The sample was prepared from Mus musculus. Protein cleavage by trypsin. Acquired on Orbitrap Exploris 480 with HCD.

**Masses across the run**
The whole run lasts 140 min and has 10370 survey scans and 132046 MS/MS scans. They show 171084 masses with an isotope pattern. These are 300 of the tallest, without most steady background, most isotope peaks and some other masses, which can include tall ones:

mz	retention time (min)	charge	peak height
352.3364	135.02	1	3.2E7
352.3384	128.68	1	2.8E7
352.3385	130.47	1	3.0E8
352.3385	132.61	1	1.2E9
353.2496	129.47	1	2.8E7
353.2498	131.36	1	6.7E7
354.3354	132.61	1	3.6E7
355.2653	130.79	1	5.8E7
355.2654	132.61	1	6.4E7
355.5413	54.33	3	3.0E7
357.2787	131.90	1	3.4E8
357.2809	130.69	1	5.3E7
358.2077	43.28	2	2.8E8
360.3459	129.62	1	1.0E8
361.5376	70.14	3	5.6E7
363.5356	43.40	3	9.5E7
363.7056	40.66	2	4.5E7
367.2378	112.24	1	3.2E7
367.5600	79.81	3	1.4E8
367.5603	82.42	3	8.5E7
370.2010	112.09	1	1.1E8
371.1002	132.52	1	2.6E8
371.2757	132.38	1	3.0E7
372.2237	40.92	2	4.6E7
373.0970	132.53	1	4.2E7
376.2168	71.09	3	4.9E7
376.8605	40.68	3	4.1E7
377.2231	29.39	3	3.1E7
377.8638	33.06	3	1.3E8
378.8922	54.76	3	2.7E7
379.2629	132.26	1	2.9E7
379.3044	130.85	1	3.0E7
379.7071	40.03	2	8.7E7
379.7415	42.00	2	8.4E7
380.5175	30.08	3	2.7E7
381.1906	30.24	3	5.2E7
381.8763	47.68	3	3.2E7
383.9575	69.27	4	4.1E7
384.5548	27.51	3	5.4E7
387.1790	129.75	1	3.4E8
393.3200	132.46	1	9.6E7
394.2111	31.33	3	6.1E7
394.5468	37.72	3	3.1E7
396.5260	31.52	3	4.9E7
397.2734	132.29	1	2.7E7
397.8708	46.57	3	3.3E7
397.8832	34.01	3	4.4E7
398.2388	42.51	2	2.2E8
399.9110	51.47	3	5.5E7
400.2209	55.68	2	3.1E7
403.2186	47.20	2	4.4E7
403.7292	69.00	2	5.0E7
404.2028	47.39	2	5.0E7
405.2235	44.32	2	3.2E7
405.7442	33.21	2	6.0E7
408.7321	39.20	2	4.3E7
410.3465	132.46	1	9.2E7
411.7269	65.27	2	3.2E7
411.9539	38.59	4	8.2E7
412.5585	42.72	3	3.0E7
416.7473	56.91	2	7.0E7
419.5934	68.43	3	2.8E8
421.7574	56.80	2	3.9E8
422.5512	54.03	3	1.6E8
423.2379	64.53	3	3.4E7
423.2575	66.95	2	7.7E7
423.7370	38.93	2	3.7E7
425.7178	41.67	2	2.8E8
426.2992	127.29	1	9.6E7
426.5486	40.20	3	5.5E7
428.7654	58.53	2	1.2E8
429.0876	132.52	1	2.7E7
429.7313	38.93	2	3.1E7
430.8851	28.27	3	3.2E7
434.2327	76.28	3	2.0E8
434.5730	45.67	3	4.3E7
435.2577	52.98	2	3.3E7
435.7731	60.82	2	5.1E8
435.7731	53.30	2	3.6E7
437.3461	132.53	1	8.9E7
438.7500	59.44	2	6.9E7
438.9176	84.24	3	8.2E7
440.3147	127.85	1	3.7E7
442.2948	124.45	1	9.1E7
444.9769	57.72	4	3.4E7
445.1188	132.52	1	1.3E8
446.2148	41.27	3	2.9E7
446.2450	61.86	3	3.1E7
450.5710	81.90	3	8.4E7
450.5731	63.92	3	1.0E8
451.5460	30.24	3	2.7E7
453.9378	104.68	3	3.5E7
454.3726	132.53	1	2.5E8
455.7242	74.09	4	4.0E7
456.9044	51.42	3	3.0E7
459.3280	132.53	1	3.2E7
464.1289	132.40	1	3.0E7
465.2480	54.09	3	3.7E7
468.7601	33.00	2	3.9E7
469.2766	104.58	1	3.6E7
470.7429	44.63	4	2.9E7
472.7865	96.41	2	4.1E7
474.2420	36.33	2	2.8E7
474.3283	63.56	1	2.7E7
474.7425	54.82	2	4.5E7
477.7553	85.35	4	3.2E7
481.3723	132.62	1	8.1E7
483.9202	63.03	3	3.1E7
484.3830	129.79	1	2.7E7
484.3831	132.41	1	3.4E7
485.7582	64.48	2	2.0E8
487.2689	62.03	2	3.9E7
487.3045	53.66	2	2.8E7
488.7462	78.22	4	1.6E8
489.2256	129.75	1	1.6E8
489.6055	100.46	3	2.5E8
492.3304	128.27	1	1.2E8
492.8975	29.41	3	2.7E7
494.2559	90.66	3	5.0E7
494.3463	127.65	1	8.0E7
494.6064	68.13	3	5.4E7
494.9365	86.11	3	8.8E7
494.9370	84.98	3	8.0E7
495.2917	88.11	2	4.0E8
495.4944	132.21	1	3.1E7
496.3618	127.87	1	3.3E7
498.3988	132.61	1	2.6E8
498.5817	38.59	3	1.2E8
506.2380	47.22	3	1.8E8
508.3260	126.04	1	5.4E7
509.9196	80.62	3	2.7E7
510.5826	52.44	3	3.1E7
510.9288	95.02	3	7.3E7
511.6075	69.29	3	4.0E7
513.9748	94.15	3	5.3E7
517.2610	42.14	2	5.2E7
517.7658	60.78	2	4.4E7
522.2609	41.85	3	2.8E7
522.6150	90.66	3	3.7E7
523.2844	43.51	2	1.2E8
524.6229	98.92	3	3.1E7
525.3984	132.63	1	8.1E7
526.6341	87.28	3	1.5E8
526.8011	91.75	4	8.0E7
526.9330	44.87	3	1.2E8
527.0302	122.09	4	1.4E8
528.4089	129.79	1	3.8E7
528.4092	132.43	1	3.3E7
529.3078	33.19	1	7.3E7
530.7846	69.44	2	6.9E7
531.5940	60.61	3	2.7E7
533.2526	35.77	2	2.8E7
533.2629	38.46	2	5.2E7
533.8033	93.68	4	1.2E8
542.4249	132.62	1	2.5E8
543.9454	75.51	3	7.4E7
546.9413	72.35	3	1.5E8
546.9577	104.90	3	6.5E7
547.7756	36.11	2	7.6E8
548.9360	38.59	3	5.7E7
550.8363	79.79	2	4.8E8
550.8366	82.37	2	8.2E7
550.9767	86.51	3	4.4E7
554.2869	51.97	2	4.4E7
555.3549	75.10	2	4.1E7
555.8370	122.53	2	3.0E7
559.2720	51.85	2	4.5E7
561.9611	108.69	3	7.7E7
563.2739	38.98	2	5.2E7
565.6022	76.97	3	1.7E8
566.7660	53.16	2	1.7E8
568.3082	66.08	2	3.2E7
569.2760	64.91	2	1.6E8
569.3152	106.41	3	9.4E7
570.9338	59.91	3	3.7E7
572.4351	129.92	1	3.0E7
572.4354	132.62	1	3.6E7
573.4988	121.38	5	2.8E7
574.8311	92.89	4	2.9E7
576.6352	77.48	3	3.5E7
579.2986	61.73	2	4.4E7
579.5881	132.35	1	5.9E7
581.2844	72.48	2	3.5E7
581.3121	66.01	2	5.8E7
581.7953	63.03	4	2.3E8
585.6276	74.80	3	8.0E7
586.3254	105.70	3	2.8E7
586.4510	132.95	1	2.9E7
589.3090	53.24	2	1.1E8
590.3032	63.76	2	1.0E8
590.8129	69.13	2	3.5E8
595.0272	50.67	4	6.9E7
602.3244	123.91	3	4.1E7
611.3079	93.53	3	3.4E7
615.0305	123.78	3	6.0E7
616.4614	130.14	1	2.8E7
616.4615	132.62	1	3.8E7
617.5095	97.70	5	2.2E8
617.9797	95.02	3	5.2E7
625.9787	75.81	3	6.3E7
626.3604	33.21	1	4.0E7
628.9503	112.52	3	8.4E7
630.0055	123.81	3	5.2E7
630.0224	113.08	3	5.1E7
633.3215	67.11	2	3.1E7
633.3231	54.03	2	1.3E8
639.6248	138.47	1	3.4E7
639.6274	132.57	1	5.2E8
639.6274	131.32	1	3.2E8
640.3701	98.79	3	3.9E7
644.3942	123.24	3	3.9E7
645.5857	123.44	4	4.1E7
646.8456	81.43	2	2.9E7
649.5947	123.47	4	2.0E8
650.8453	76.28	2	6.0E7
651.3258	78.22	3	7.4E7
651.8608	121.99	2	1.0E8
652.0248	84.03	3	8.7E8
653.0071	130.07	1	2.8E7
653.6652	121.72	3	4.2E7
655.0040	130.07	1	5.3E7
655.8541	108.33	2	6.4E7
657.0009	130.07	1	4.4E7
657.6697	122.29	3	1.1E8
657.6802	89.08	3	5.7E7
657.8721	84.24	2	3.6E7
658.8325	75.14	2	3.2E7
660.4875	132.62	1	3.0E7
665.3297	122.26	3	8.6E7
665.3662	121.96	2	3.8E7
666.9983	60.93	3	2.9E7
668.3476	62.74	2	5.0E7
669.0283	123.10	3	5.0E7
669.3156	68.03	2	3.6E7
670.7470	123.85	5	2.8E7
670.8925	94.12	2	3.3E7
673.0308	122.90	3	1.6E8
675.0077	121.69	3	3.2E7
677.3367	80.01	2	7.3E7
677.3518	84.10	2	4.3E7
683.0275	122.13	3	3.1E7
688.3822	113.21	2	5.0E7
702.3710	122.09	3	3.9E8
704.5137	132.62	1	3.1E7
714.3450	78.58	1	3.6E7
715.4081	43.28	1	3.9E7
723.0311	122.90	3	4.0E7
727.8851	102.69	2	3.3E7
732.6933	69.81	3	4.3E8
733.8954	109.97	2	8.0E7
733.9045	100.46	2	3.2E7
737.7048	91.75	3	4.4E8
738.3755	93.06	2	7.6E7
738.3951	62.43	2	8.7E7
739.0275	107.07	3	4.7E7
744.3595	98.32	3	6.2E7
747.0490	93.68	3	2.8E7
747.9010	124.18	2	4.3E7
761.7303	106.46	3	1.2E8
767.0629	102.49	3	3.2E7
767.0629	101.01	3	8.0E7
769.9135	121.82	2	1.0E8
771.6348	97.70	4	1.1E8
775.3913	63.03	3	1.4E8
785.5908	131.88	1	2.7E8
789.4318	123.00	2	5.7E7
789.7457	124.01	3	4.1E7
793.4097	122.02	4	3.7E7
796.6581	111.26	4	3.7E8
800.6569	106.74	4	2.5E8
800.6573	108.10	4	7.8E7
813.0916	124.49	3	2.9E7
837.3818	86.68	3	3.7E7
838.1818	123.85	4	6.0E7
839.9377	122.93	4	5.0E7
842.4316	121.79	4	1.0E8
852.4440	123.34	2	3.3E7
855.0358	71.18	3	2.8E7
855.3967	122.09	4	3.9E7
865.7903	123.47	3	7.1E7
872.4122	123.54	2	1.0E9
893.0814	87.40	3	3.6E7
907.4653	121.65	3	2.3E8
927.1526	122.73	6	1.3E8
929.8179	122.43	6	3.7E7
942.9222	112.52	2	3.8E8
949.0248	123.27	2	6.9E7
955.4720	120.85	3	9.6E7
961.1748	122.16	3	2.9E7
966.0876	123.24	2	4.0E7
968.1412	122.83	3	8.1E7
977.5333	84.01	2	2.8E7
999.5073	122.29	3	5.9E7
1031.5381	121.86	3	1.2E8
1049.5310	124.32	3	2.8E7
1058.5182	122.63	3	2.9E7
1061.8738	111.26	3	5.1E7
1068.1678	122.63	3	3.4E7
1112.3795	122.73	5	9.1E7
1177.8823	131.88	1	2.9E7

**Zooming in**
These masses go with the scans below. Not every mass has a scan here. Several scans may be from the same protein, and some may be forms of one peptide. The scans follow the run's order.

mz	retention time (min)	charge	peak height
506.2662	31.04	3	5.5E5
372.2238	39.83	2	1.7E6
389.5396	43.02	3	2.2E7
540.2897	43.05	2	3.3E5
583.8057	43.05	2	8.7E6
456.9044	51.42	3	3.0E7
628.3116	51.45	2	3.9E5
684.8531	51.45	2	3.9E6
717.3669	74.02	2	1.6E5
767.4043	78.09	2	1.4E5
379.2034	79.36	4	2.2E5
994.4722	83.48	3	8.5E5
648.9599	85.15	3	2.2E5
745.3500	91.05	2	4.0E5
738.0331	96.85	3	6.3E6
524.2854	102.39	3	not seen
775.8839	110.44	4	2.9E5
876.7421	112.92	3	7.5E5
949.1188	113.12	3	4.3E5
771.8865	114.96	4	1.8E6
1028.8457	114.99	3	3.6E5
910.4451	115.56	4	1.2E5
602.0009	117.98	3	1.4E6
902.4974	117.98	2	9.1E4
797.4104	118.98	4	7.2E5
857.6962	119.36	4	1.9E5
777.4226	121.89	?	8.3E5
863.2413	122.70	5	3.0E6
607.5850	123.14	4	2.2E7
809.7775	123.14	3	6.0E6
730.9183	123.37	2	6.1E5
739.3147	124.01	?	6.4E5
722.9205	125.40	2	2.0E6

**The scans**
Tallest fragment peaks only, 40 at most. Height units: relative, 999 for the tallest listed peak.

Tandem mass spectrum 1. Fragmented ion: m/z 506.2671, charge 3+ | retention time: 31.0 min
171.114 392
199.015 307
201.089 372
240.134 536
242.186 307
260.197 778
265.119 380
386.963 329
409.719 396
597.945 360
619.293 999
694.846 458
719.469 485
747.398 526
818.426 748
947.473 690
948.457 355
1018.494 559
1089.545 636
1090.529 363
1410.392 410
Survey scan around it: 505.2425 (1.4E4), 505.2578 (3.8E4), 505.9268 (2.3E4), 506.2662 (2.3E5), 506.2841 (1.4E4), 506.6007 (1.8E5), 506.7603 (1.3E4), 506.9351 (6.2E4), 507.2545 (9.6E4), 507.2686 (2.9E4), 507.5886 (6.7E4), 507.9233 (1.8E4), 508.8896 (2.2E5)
Top candidate: KEAVAAEAKDDELK
Match probability: 99%
Source protein: High mobility group nucleosome-binding domain-containing protein 5 (Hmgn5, Q9JL35)
Annotated peaks: y2 (260.20), y5 (619.29), y6 (747.40), y7 (818.43), y7++ (409.72), y8 (947.47), y9 (1018.49), y10 (1089.55), y13++ (694.85), y2-H2O (242.19), b2-H2O (240.13), int. AV (171.11), int. EA (201.09)

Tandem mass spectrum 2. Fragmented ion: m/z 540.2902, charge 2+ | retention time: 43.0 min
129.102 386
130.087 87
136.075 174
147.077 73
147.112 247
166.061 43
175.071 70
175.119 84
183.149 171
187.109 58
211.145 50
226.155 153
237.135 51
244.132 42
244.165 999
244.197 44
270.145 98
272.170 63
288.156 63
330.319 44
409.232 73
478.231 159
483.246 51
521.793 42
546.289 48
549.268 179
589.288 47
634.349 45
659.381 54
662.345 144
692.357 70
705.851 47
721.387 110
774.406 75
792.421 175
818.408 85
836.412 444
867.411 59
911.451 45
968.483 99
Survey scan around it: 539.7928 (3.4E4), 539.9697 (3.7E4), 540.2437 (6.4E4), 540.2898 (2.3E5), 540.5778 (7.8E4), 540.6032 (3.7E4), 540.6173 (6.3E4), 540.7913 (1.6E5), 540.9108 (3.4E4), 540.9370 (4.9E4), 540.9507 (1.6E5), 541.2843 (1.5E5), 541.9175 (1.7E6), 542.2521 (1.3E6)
Top candidate: SSIASFKDPK
Match probability: 99%
Source protein: Plastin-2 (Lcp1, Q61233)
Annotated peaks: y1 (147.11), y2 (244.17), y5 (634.35), y7 (792.42), b2 (175.07), b3 (288.16), b7 (721.39), b8 (836.41), y1-H2O (129.10), y1-NH3 (130.09), y2-H2O (226.16), y7-H2O (774.41), b3-H2O (270.15), b8-H2O (818.41), a2 (147.08), int. SFKD (478.23)

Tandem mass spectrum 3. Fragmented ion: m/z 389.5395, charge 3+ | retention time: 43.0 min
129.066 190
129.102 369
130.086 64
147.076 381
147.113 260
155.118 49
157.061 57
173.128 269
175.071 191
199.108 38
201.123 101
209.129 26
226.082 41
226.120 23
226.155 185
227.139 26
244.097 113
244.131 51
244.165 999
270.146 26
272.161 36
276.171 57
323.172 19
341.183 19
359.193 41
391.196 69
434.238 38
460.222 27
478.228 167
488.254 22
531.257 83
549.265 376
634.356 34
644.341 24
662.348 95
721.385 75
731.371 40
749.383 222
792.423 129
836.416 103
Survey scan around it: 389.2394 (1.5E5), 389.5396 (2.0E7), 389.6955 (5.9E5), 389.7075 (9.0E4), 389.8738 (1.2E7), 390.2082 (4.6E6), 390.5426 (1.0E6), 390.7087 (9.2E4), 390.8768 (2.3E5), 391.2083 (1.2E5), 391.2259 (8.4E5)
Against scan 2, this peptide measures about 87.03 Da heavier. The two peak together, so the shorter may have broken off the longer in the ion source. Shared peaks include scan 2's b2, y1, y2, y5 and y7.
Top candidate: SSSIASFKDPK
Match probability: 99%
Source protein: Plastin-2 (Lcp1, Q61233)
Annotated peaks: y1 (147.11), y2 (244.17), y3 (359.19), y5 (634.36), y6 (721.39), y7 (792.42), b2 (175.07), y1-H2O (129.10), y1-NH3 (130.09), y2-H2O (226.16), y2-NH3 (227.14), y3-H2O (341.18), b2-H2O (157.06), a2 (147.08), int. SI-CO (173.13), int. SI (201.12), int. KD (244.13), int. SIA (272.16), int. FK (276.17), int. FKD (391.20), int. ASFK (434.24), int. SFKD (478.23)

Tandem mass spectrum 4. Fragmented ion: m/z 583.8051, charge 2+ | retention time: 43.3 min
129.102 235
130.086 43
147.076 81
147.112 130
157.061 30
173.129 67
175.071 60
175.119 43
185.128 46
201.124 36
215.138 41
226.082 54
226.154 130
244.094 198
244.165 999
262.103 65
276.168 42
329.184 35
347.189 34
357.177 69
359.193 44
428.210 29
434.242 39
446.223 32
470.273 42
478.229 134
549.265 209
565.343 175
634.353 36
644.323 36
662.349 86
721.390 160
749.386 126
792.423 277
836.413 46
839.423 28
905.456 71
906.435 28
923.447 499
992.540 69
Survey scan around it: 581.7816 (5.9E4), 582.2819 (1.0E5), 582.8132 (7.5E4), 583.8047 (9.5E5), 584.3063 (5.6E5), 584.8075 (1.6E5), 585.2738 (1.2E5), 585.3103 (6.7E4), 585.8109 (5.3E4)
Same neutral mass as scan 3, in a different charge state and at about the same time. The peaks in common include that scan's b2, y1, y2, y3, y5, y6 and y7.
Top candidate: SSSIASFKDPK
Match probability: 99%
Source protein: Plastin-2 (Lcp1, Q61233)
Annotated peaks: y1 (147.11), y2 (244.17), y3 (359.19), y5 (634.35), y6 (721.39), y7 (792.42), y9 (992.54), b2 (175.07), b3 (262.10), b5 (446.22), b9 (923.45), y1-H2O (129.10), y1-NH3 (130.09), y2-H2O (226.15), b2-H2O (157.06), b3-H2O (244.09), b4-H2O (357.18), b5-H2O (428.21), a2 (147.08), int. SI-CO (173.13), int. IA (185.13), int. SI (201.12), int. FK (276.17), int. ASFK (434.24), int. SFKD (478.23)

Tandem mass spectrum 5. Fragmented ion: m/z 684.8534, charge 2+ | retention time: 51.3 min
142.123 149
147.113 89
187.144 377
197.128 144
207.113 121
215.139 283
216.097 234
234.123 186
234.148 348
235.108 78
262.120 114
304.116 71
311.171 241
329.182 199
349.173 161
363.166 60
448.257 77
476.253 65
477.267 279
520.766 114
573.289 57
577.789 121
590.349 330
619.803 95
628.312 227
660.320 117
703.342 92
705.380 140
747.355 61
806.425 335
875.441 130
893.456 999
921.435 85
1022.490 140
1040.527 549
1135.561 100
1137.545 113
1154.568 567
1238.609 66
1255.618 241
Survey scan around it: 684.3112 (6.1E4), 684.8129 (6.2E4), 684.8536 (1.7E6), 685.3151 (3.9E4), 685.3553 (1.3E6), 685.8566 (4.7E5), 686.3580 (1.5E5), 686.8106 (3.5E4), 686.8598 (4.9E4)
Top candidate: ITNFSTDIKDSK
Match probability: 99%
Source protein: Plastin-2 (Lcp1, Q61233)
Annotated peaks: y1 (147.11), y3 (349.17), y4 (477.27), y5 (590.35), y6 (705.38), y7 (806.43), y8 (893.46), y9 (1040.53), y9++ (520.77), y10 (1154.57), y10++ (577.79), y11 (1255.62), y11++ (628.31), b2 (215.14), b3 (329.18), b4 (476.25), b10 (1135.56), y8-H2O (875.44), y10-NH3 (1137.55), y11-NH3++ (619.80), b2-H2O (197.13), b3-H2O (311.17), a2 (187.14), a4 (448.26), int. FS-CO (207.11), int. TN (216.10), int. NF-CO (234.12), int. FS (235.11), int. NF (262.12), int. STD (304.12), int. TNF (363.17)

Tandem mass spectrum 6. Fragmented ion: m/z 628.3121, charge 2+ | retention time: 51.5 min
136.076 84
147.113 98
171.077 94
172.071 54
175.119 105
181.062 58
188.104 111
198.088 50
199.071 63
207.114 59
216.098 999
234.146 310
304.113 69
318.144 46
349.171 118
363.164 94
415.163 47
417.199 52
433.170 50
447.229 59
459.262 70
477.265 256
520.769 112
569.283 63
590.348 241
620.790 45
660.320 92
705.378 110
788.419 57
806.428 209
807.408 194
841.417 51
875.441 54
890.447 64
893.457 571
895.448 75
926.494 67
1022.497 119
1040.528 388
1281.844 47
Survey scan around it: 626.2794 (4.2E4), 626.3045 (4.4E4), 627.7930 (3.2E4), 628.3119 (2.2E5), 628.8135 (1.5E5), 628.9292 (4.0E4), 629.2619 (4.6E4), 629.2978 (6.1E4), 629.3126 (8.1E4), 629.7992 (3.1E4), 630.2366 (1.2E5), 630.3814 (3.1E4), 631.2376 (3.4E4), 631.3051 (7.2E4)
Compared with scan 5, this peptide measures about 113.08 Da lighter. The two peak together, so the shorter may have broken off the longer in the ion source. Shared peaks include scan 5's y3, y4, y5, y6, y7, y8, y9 and y9++. Shifted by that mass: that scan's b3 to 216.10 (b2 here), b4 to 363.16 (b3 here), b10 to 1022.50 (b9 here).
Top candidate: TNFSTDIKDSK
Match probability: 99%
Source protein: Plastin-2 (Lcp1, Q61233)
Annotated peaks: y1 (147.11), y2 (234.15), y3 (349.17), y4 (477.27), y5 (590.35), y6 (705.38), y7 (806.43), y8 (893.46), y8++ (447.23), y9 (1040.53), y9++ (520.77), b2 (216.10), b3 (363.16), b9 (1022.50), y4-H2O (459.26), y7-H2O (788.42), y8-H2O (875.44), y10-NH3++ (569.28), b2-H2O (198.09), b2-NH3 (199.07), b4-NH3 (433.17), a2 (188.10), int. STD (304.11), int. STDI (417.20)

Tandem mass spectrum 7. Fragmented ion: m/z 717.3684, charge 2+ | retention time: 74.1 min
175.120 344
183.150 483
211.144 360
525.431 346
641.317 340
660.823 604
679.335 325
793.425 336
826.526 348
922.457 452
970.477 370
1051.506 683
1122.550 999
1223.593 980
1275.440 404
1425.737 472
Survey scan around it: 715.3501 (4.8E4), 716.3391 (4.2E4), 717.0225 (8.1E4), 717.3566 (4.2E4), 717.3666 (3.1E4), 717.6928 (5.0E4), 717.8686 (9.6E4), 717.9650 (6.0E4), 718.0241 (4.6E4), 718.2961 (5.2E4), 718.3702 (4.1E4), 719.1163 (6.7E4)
Top candidate: LPTAEENLEYVR
Match probability: 99%
Source protein: Crk-like protein (Crkl, P47941)
Annotated peaks: y1 (175.12), y6 (793.43), y7 (922.46), y8 (1051.51), y9 (1122.55), y10 (1223.59), y11++ (660.82), b2 (211.14), b6 (641.32), a2 (183.15)

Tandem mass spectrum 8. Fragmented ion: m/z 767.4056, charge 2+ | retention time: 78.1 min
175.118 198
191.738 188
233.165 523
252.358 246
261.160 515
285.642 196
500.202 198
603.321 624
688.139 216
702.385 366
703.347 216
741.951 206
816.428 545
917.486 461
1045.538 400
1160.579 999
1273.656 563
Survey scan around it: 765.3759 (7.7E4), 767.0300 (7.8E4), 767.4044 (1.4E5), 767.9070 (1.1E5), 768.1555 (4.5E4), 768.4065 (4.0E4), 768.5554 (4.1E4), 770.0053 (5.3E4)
Top candidate: FILDQTNVSAAAQR
Match probability: 99%
Source protein: Heterogeneous nuclear ribonucleoprotein U (Hnrnpu, Q8VEK3)
Annotated peaks: y1 (175.12), y6 (603.32), y7 (702.39), y8 (816.43), y9 (917.49), y10 (1045.54), y12 (1273.66), b2 (261.16), b11 (1160.58), a2 (233.17)

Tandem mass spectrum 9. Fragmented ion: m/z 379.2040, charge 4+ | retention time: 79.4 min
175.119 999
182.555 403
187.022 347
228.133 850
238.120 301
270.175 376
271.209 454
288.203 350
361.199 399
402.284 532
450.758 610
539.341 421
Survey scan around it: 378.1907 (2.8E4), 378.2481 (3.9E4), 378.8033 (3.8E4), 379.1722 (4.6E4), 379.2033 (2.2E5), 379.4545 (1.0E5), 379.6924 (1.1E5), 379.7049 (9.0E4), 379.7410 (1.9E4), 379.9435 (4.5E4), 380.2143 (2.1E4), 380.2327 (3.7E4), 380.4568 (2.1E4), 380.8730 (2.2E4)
Top candidate: INPASMFDVHVKR
Match probability: 90%
Source protein: Glycogen phosphorylase, brain form (Pygb, Q8CI94)
Annotated peaks: y1 (175.12), y3 (402.28), y4 (539.34), y4++ (270.18), y7++ (450.76), b2 (228.13)

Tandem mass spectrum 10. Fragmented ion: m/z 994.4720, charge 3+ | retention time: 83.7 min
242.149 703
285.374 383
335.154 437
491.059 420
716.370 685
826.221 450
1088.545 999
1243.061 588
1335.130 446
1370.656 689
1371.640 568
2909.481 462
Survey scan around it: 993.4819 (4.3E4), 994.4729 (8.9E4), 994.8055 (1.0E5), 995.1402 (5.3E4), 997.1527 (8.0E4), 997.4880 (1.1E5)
Top candidate: LQAALDNEAGGRPAMEPGN(deam)GSLDLGGDAAGR
Match probability: 50%
Next best: LQAALDN(deam)EAGGRPAMEPGNGSLDLGGDAAGR - 5%
Source protein: Heterogeneous nuclear ribonucleoprotein U (Hnrnpu, Q8VEK3), if the peptide is right
Annotated peaks (first sequence): y8 (716.37), y12 (1088.55), y26++ (1243.06), y28++ (1335.13), y29++ (1370.66), b2 (242.15)

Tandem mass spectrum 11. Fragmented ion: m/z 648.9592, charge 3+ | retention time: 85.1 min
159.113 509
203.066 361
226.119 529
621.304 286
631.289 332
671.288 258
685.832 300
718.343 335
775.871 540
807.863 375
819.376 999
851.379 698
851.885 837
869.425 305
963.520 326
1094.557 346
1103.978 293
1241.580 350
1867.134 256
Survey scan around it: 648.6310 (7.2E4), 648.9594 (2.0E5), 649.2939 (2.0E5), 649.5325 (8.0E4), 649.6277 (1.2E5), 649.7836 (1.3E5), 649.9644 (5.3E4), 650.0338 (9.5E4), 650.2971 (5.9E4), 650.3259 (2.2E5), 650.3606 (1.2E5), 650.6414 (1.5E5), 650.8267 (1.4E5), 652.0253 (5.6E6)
Top candidate: GSVSDEEM(ox)MELREAFAK
Match probability: 80%
Next best: GSVSDEEMM(ox)ELREAFAK - 10%
Source protein: Plastin-2 (Lcp1, Q61233)
Annotated peaks (first sequence): y8 (963.52), y9 (1094.56), y10 (1241.58), y10++ (621.30), y11++ (685.83), y13++ (807.86), y14++ (851.38), y14-CH4SO++ (819.38), b3-H2O (226.12), y14++ iso1 (851.89)

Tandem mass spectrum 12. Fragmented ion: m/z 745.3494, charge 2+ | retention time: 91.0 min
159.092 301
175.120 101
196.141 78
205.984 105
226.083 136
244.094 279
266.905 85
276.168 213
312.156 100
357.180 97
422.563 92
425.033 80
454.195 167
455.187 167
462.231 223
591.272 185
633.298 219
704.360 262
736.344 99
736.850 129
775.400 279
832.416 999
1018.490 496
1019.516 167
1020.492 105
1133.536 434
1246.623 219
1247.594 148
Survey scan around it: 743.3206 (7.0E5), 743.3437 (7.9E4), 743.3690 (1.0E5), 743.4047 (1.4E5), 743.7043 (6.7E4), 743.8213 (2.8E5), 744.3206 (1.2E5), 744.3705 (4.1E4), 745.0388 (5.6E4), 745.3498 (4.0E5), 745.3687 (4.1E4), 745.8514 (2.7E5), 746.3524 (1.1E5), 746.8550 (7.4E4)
Top candidate: QDIDWGALEGETR
Match probability: 99%
Source protein: Plastin-2 (Lcp1, Q61233)
Annotated peaks: y1 (175.12), y2 (276.17), y4 (462.23), y5 (591.27), y6 (704.36), y7 (775.40), y8 (832.42), y9 (1018.49), y10 (1133.54), y11 (1246.62), b2 (244.09), b3 (357.18), b2-H2O (226.08), b4-H2O (454.20), b4-NH3 (455.19), precursor-H2O++ (736.34), precursor-NH3++ (736.85), imm W (159.09)

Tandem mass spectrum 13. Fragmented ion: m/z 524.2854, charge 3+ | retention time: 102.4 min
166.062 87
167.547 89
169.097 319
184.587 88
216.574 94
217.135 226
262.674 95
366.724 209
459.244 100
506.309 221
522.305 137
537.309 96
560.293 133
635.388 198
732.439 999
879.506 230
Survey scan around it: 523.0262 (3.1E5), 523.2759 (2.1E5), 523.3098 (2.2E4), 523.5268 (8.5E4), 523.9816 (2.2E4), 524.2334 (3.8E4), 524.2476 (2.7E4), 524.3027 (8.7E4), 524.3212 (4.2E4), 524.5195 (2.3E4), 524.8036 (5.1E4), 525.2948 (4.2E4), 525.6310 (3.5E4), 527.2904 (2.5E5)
Top candidate: TTLIRFFNGDMKK
Match probability: 60%
Source protein: T-complex protein 10b (Tcp10b, E9PYJ0), if the peptide is right
Annotated peaks: b6 (732.44), b6++ (366.72), b7 (879.51), y5-H2O (560.29)

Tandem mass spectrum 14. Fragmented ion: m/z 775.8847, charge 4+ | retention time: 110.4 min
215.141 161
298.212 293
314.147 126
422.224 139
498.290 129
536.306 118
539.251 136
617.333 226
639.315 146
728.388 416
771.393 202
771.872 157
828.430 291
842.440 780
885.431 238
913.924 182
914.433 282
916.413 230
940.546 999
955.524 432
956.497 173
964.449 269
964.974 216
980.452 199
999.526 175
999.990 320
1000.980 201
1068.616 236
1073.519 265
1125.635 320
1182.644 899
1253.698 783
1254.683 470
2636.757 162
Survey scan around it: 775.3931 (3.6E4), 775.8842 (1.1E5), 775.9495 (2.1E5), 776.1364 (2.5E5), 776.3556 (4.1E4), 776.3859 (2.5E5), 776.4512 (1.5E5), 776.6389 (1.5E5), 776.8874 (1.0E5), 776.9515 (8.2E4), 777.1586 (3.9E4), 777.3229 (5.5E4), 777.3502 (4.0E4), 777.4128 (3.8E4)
Top candidate: VREITENLM(ox)ATGDLDQDGKISFDEFIK
Match probability: 90%
Source protein: Plastin-2 (Lcp1, Q61233)
Annotated peaks: y4 (536.31), y7 (885.43), y13++ (771.39), y17++ (964.45), y18++ (999.99), y19++ (1073.52), b6 (728.39), b7 (842.44), b8 (955.52), b14-NH3++ (771.87)
Probable co-eluting peptide: ALIAGGGAPEIELALR, 2+, precursor 775.95. Ions: b3 (298.21), y8 (940.55), y11 (1125.64), y12 (1182.64)

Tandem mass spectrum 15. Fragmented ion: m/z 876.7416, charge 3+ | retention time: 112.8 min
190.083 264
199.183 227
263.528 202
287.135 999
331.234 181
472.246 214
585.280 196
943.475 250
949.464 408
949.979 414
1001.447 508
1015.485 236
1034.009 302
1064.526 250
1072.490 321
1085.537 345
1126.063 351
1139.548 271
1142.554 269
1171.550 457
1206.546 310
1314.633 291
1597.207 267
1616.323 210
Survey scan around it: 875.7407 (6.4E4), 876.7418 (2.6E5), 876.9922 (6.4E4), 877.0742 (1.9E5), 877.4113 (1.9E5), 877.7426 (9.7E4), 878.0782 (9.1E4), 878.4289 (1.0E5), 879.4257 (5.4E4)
Top candidate: ADLMDRLQAALDNEAGGRPAM(ox)EPGN
Match probability: 90%
Source protein: Heterogeneous nuclear ribonucleoprotein U (Hnrnpu, Q8VEK3)
Annotated peaks: y2 (190.08), y3 (287.14), y10 (1001.45), y11 (1072.49), b8 (943.48), b8++ (472.25), b10 (1085.54), b18++ (949.46), b22++ (1171.55)

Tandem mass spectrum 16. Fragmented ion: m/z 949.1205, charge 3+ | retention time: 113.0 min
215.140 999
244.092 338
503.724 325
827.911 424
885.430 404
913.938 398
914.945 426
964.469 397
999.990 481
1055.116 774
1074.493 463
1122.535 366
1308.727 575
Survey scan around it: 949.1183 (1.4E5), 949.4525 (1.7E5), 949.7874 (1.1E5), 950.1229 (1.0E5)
Against scan 14, this peptide measures about 255.17 Da lighter. The peaks in common include scan 14's y7, y17++ and y18++.
Top candidate: EITENLM(ox)ATGDLDQDGKISFDEFIK
Match probability: 60%
Source protein: Plastin-2 (Lcp1, Q61233), if the peptide is right
Annotated peaks: y7 (885.43), y14++ (827.91), y16++ (913.94), y17++ (964.47), y18++ (999.99), a2 (215.14), int. EN (244.09)

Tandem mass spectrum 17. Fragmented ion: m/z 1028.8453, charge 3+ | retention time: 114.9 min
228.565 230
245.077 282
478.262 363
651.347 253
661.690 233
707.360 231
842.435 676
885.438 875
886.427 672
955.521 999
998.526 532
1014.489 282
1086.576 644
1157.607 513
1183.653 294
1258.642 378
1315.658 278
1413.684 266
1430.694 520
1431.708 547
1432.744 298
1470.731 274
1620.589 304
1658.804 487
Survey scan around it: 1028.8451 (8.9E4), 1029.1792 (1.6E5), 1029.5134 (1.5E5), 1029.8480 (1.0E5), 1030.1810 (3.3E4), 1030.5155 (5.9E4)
Compared with scan 14, this peptide measures about 16.00 Da lighter. The peaks in common include scan 14's b7, b8 and y7.
Top candidate: VREITENLMATGDLDQDGKISFDEFIK
Match probability: 90%
Source protein: Plastin-2 (Lcp1, Q61233)
Annotated peaks: y5 (651.35), y7 (885.44), y8 (998.53), y10 (1183.65), b7 (842.44), b8 (955.52), b8++ (478.26), b9 (1086.58), b10 (1157.61), b11 (1258.64), b12 (1315.66), b13 (1430.69), b15 (1658.80), b13-NH3 (1413.68), int. DE (245.08), b13 iso1 (1431.71)

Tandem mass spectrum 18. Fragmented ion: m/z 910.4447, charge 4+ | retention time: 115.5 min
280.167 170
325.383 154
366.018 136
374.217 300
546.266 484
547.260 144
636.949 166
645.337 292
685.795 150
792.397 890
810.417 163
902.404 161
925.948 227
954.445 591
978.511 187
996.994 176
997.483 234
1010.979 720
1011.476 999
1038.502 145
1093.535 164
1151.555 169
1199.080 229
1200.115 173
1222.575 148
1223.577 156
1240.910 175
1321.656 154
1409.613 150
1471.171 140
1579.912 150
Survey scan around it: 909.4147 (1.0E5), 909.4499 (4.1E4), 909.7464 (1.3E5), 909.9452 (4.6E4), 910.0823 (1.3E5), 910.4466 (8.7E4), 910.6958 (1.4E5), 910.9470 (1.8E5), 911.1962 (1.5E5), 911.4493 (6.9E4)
Top candidate: KPVSGMWDHLQEQANEGIPISVEDSVFVGDAAGR
Match probability: 90%
Source protein: Bifunctional polynucleotide phosphatase/kinase (Pnkp, Q9JLV6)
Annotated peaks: y4 (374.22), y6 (546.27), y7 (645.34), y8 (792.40), y10 (978.51), y11 (1093.54), y11++ (547.26), y12 (1222.58), y13 (1321.66), b9 (1038.50), b10 (1151.56), b16++ (925.95), b17++ (954.45), b18++ (1010.98), b22-H2O++ (1200.12), b18++ iso1 (1011.48), y12 iso1 (1223.58)

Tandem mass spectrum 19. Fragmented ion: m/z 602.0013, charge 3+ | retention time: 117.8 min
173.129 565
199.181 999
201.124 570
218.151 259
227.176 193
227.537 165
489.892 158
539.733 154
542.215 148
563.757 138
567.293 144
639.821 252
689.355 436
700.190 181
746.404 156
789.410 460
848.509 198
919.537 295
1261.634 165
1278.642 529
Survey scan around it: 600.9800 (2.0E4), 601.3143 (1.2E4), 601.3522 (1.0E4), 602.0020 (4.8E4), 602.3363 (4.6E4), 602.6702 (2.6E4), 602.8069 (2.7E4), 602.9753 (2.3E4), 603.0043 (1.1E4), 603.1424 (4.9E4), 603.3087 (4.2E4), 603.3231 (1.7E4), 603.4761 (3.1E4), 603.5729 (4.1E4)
Top candidate: LLSLVDDEAFIRDVAK
Match probability: 90%
Source protein: Glycogen phosphorylase, brain form (Pygb, Q8CI94)
Annotated peaks: y2 (218.15), y7 (848.51), y8 (919.54), y11 (1278.64), y11++ (639.82), y12++ (689.36), y14++ (789.41), b2 (227.18), y2-NH3 (201.12), a2 (199.18)

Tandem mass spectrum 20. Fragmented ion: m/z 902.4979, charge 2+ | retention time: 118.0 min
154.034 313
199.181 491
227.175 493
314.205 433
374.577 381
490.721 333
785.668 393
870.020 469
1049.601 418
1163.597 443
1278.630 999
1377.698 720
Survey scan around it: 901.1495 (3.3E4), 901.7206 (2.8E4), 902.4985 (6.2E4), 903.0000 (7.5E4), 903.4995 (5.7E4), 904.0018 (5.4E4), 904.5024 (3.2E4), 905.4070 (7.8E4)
Top candidate: LLSLVDDEAFIRDVAK
Match probability: 90%
Source protein: Glycogen phosphorylase, brain form (Pygb, Q8CI94)
Annotated peaks: y10 (1163.60), y11 (1278.63), y12 (1377.70), b2 (227.18), b3 (314.21), a2 (199.18)

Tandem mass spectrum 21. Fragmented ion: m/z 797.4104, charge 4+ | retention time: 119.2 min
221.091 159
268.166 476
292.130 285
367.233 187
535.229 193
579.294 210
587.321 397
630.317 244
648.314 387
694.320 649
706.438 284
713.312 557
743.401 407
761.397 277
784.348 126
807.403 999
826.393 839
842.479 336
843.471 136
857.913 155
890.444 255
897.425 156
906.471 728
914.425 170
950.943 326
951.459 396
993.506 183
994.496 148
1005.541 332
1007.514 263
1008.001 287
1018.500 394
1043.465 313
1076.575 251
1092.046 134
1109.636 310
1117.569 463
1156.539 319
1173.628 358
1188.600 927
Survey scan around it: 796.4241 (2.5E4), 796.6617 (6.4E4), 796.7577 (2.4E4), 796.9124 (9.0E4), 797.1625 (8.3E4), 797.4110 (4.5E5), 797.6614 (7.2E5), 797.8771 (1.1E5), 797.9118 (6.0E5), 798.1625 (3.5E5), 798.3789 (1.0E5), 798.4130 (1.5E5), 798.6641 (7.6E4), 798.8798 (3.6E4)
Top candidate: AYYHLLEQVAPKGDEEGIPAVVIDM(ox)SGLR
Match probability: 99%
Source protein: Plastin-2 (Lcp1, Q61233)
Annotated peaks: y5 (579.29), y6 (694.32), y7 (807.40), y8 (906.47), y9 (1005.54), y10 (1076.58), y11 (1173.63), y11++ (587.32), b4 (535.23), b5 (648.31), b6 (761.40), b7 (890.44), b8 (1018.50), b9 (1117.57), b10 (1188.60), y6-CH4SO (630.32), y7-CH4SO (743.40), y8-CH4SO (842.48), y11-CH4SO (1109.64), int. VAP (268.17), int. PAVV (367.23)

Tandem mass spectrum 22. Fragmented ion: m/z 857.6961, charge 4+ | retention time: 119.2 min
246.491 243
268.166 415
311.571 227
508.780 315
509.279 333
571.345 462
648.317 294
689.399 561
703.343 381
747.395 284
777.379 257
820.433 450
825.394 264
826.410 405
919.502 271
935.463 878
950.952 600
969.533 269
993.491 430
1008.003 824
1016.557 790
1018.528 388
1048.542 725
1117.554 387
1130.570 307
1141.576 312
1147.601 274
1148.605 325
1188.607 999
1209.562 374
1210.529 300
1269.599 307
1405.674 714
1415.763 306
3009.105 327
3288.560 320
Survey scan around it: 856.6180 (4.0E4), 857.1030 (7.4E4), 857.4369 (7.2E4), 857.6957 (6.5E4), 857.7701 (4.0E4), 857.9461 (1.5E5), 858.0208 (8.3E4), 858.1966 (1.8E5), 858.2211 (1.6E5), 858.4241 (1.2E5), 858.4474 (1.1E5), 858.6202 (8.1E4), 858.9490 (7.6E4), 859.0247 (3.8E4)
Relative to scan 21, this peptide measures about 241.14 Da heavier. Recurring here: scan 21's b5, b9 and b10. Shifted by that mass: that scan's y5 to 820.43 (y7 here), y6 to 935.46 (y8 here), y7 to 1048.54 (y9 here), y8 to 1147.60 (y10 here).
Top candidate: AYYHLLEQVAPKGDEEGIPAVVIDMSGLREK
Match probability: 90%
Source protein: Plastin-2 (Lcp1, Q61233)
Annotated peaks: y6 (689.40), y7 (820.43), y8 (935.46), y9 (1048.54), y10 (1147.60), y19++ (1008.00), y21+++ (747.40), b5 (648.32), b9 (1117.55), b10 (1188.61), b17++ (950.95), y10-NH3 (1130.57), int. VAP (268.17), y10 iso1 (1148.61)

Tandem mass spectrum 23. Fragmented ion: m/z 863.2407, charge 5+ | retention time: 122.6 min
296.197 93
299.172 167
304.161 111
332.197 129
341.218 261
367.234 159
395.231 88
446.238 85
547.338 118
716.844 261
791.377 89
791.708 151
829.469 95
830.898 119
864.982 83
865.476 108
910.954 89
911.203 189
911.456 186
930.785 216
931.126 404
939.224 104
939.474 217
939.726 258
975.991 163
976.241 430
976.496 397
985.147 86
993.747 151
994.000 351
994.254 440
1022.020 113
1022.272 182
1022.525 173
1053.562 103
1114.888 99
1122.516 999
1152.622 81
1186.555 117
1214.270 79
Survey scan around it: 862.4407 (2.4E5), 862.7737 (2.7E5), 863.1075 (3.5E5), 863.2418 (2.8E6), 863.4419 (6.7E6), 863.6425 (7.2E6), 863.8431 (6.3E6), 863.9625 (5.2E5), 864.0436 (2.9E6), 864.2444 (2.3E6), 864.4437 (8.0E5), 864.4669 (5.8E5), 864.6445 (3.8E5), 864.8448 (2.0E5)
Top candidate: LNLAFIANLFNKYPALHKPENQDIDWGALEGETREER
Match probability: 90%
Source protein: Plastin-2 (Lcp1, Q61233)
Annotated peaks: y2 (304.16), y12++ (716.84), y14++ (830.90), y19++ (1122.52), y20++ (1186.56), y20+++ (791.38), y24+++ (930.79), y25+++ (985.15), y28+++ (1114.89), y31+++ (1214.27), b3 (341.22), b4-NH3 (395.23), int. NLA (299.17), int. LAF (332.20), int. NLAF (446.24), int. PALHK (547.34), y20+++ iso1 (791.71), y24+++ iso1 (931.13)

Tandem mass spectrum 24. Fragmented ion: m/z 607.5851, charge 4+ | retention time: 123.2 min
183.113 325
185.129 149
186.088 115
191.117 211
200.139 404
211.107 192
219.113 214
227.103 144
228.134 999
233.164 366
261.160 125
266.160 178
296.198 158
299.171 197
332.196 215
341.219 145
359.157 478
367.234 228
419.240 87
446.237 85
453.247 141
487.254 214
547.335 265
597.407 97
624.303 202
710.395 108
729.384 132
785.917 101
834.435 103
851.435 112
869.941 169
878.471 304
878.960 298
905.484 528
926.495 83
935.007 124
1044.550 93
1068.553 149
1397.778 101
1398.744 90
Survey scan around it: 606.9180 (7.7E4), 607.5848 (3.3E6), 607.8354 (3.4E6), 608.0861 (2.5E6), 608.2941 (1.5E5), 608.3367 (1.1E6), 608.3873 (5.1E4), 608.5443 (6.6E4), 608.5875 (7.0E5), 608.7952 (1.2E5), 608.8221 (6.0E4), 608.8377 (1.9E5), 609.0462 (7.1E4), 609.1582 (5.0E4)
Top candidate: LNLAFIANLFNKYPALHKPEN
Match probability: 99%
Source protein: Plastin-2 (Lcp1, Q61233)
Annotated peaks: y3 (359.16), y4 (487.25), y5 (624.30), y8 (905.48), y8++ (453.25), y9 (1068.55), y12++ (729.38), y13++ (785.92), y15++ (878.47), y16++ (935.01), b2 (228.13), b3 (341.22), y14-NH3++ (834.44), y15-NH3++ (869.94), y16-NH3++ (926.50), b2-NH3 (211.11), a2 (200.14), int. LA (185.13), int. AN (186.09), int. AF-CO (191.12), int. AF (219.11), int. PE (227.10), int. FI-CO (233.16), int. FI (261.16), int. HK (266.16), int. NLA (299.17), int. LAF (332.20), int. PALH (419.24), int. NLAF (446.24), int. PALHK (547.34)

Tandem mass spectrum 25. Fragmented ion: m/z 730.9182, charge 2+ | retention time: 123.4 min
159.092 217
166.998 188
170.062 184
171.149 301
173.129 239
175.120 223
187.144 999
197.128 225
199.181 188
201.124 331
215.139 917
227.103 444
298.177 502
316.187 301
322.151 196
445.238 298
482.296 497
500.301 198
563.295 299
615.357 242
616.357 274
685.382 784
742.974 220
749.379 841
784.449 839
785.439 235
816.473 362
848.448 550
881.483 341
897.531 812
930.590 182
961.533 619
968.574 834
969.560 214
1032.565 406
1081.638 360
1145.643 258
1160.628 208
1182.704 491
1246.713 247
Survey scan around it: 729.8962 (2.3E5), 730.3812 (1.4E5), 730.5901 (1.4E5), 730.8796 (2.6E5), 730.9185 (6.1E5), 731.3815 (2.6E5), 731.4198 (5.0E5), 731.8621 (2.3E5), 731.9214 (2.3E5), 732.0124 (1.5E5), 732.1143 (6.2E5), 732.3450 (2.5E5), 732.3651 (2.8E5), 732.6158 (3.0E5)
Top candidate: TLTLALVWQLM(ox)R
Match probability: 99%
Source protein: Plastin-2 (Lcp1, Q61233) (or a close relative)
Annotated peaks: y1 (175.12), y2 (322.15), y4 (563.30), y5 (749.38), y6 (848.45), y7 (961.53), y8 (1032.57), y9 (1145.64), y10 (1246.71), b2 (215.14), b3 (316.19), b5 (500.30), y5-CH4SO (685.38), y6-CH4SO (784.45), y7-CH4SO (897.53), y8-CH4SO (968.57), y10-CH4SO (1182.70), b2-H2O (197.13), b3-H2O (298.18), b5-H2O (482.30), a2 (187.14), imm W (159.09)

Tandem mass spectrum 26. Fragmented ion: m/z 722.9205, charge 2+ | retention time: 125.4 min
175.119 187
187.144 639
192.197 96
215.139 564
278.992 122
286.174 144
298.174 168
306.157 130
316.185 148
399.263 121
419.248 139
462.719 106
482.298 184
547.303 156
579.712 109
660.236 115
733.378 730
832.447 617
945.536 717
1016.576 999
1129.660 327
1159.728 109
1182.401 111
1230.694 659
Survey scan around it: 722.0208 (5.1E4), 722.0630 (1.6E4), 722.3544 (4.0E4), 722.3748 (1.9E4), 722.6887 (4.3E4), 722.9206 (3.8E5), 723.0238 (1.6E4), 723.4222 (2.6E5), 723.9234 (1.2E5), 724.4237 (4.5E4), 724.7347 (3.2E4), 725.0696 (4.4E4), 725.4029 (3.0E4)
Compared with scan 25, this peptide measures about 16.00 Da lighter. Recurring here: that scan's b2, b3 and y1. Moved by the same mass: that scan's y2 to 306.16, y4 to 547.30, y5 to 733.38, y6 to 832.45, y7 to 945.54.
Top candidate: TLTLALVWQLMR
Match probability: 99%
Source protein: Plastin-2 (Lcp1, Q61233) (or a close relative)
Annotated peaks: y1 (175.12), y2 (306.16), y3 (419.25), y4 (547.30), y5 (733.38), y6 (832.45), y7 (945.54), y8 (1016.58), y9 (1129.66), y10 (1230.69), b2 (215.14), b3 (316.19), b3-H2O (298.17), b5-H2O (482.30), a2 (187.14), int. TLA (286.17), int. LTLA (399.26)

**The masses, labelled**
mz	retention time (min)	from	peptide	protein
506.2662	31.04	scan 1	KEAVAAEAKDDELK	Hmgn5
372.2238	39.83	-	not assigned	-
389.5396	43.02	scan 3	SSSIASFKDPK	Lcp1
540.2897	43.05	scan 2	SSIASFKDPK	Lcp1
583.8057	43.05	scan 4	SSSIASFKDPK	Lcp1
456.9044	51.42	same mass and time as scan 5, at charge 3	ITNFSTDIKDSK	Lcp1
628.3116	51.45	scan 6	TNFSTDIKDSK	Lcp1
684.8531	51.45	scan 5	ITNFSTDIKDSK	Lcp1
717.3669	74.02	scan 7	LPTAEENLEYVR	Crkl
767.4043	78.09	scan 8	FILDQTNVSAAAQR	Hnrnpu
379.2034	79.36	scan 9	INPASMFDVHVKR	Pygb
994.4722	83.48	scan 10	LQAALDNEAGGRPAMEPGN(deam)GSLDLGGDAAGR (uncertain)	Hnrnpu, if the peptide is right
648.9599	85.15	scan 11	GSVSDEEM(ox)MELREAFAK (site uncertain)	Lcp1
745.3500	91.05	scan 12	QDIDWGALEGETR	Lcp1
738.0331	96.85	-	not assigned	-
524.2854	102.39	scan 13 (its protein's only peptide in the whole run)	TTLIRFFNGDMKK (uncertain)	Tcp10b, if the peptide is right (rests on one peptide)
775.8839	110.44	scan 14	VREITENLM(ox)ATGDLDQDGKISFDEFIK	Lcp1
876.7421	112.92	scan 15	ADLMDRLQAALDNEAGGRPAM(ox)EPGN	Hnrnpu
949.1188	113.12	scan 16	EITENLM(ox)ATGDLDQDGKISFDEFIK (uncertain)	Lcp1, if the peptide is right
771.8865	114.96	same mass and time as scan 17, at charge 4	VREITENLMATGDLDQDGKISFDEFIK	Lcp1
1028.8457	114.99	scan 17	VREITENLMATGDLDQDGKISFDEFIK	Lcp1
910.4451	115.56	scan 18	KPVSGMWDHLQEQANEGIPISVEDSVFVGDAAGR	Pnkp
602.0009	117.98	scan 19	LLSLVDDEAFIRDVAK	Pygb
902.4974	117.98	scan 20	LLSLVDDEAFIRDVAK	Pygb
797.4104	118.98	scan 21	AYYHLLEQVAPKGDEEGIPAVVIDM(ox)SGLR	Lcp1
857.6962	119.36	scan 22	AYYHLLEQVAPKGDEEGIPAVVIDMSGLREK	Lcp1
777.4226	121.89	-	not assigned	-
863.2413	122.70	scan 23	LNLAFIANLFNKYPALHKPENQDIDWGALEGETREER	Lcp1
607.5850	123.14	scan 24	LNLAFIANLFNKYPALHKPEN	Lcp1
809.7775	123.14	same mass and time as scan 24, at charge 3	LNLAFIANLFNKYPALHKPEN	Lcp1
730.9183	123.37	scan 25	TLTLALVWQLM(ox)R	Lcp1 (or a close relative)
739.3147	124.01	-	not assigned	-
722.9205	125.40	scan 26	TLTLALVWQLMR	Lcp1 (or a close relative)

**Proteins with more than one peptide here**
- Scans 2, 3, 4, 5, 6, 11, 12, 14, 17, 21, 22, 23, 24, 25 and 26: 12 peptides of Plastin-2 (Lcp1, Q61233). These scans cover residues 4-20, 50-76, 286-328, 362-398, 489-500 and 535-545 of its 627 residues. 1 of the peptides could also come from a close relative. Scan 16 may belong here too.
- Scans 8 and 15: 2 peptides of Heterogeneous nuclear ribonucleoprotein U (Hnrnpu, Q8VEK3). These scans cover residues 32-56 and 553-566 of its 800 residues. Scan 10 may belong here too.
- Scans 9, 19 and 20: 2 peptides of Glycogen phosphorylase, brain form (Pygb, Q8CI94). These scans cover residues 522-537 and 558-570 of its 843 residues.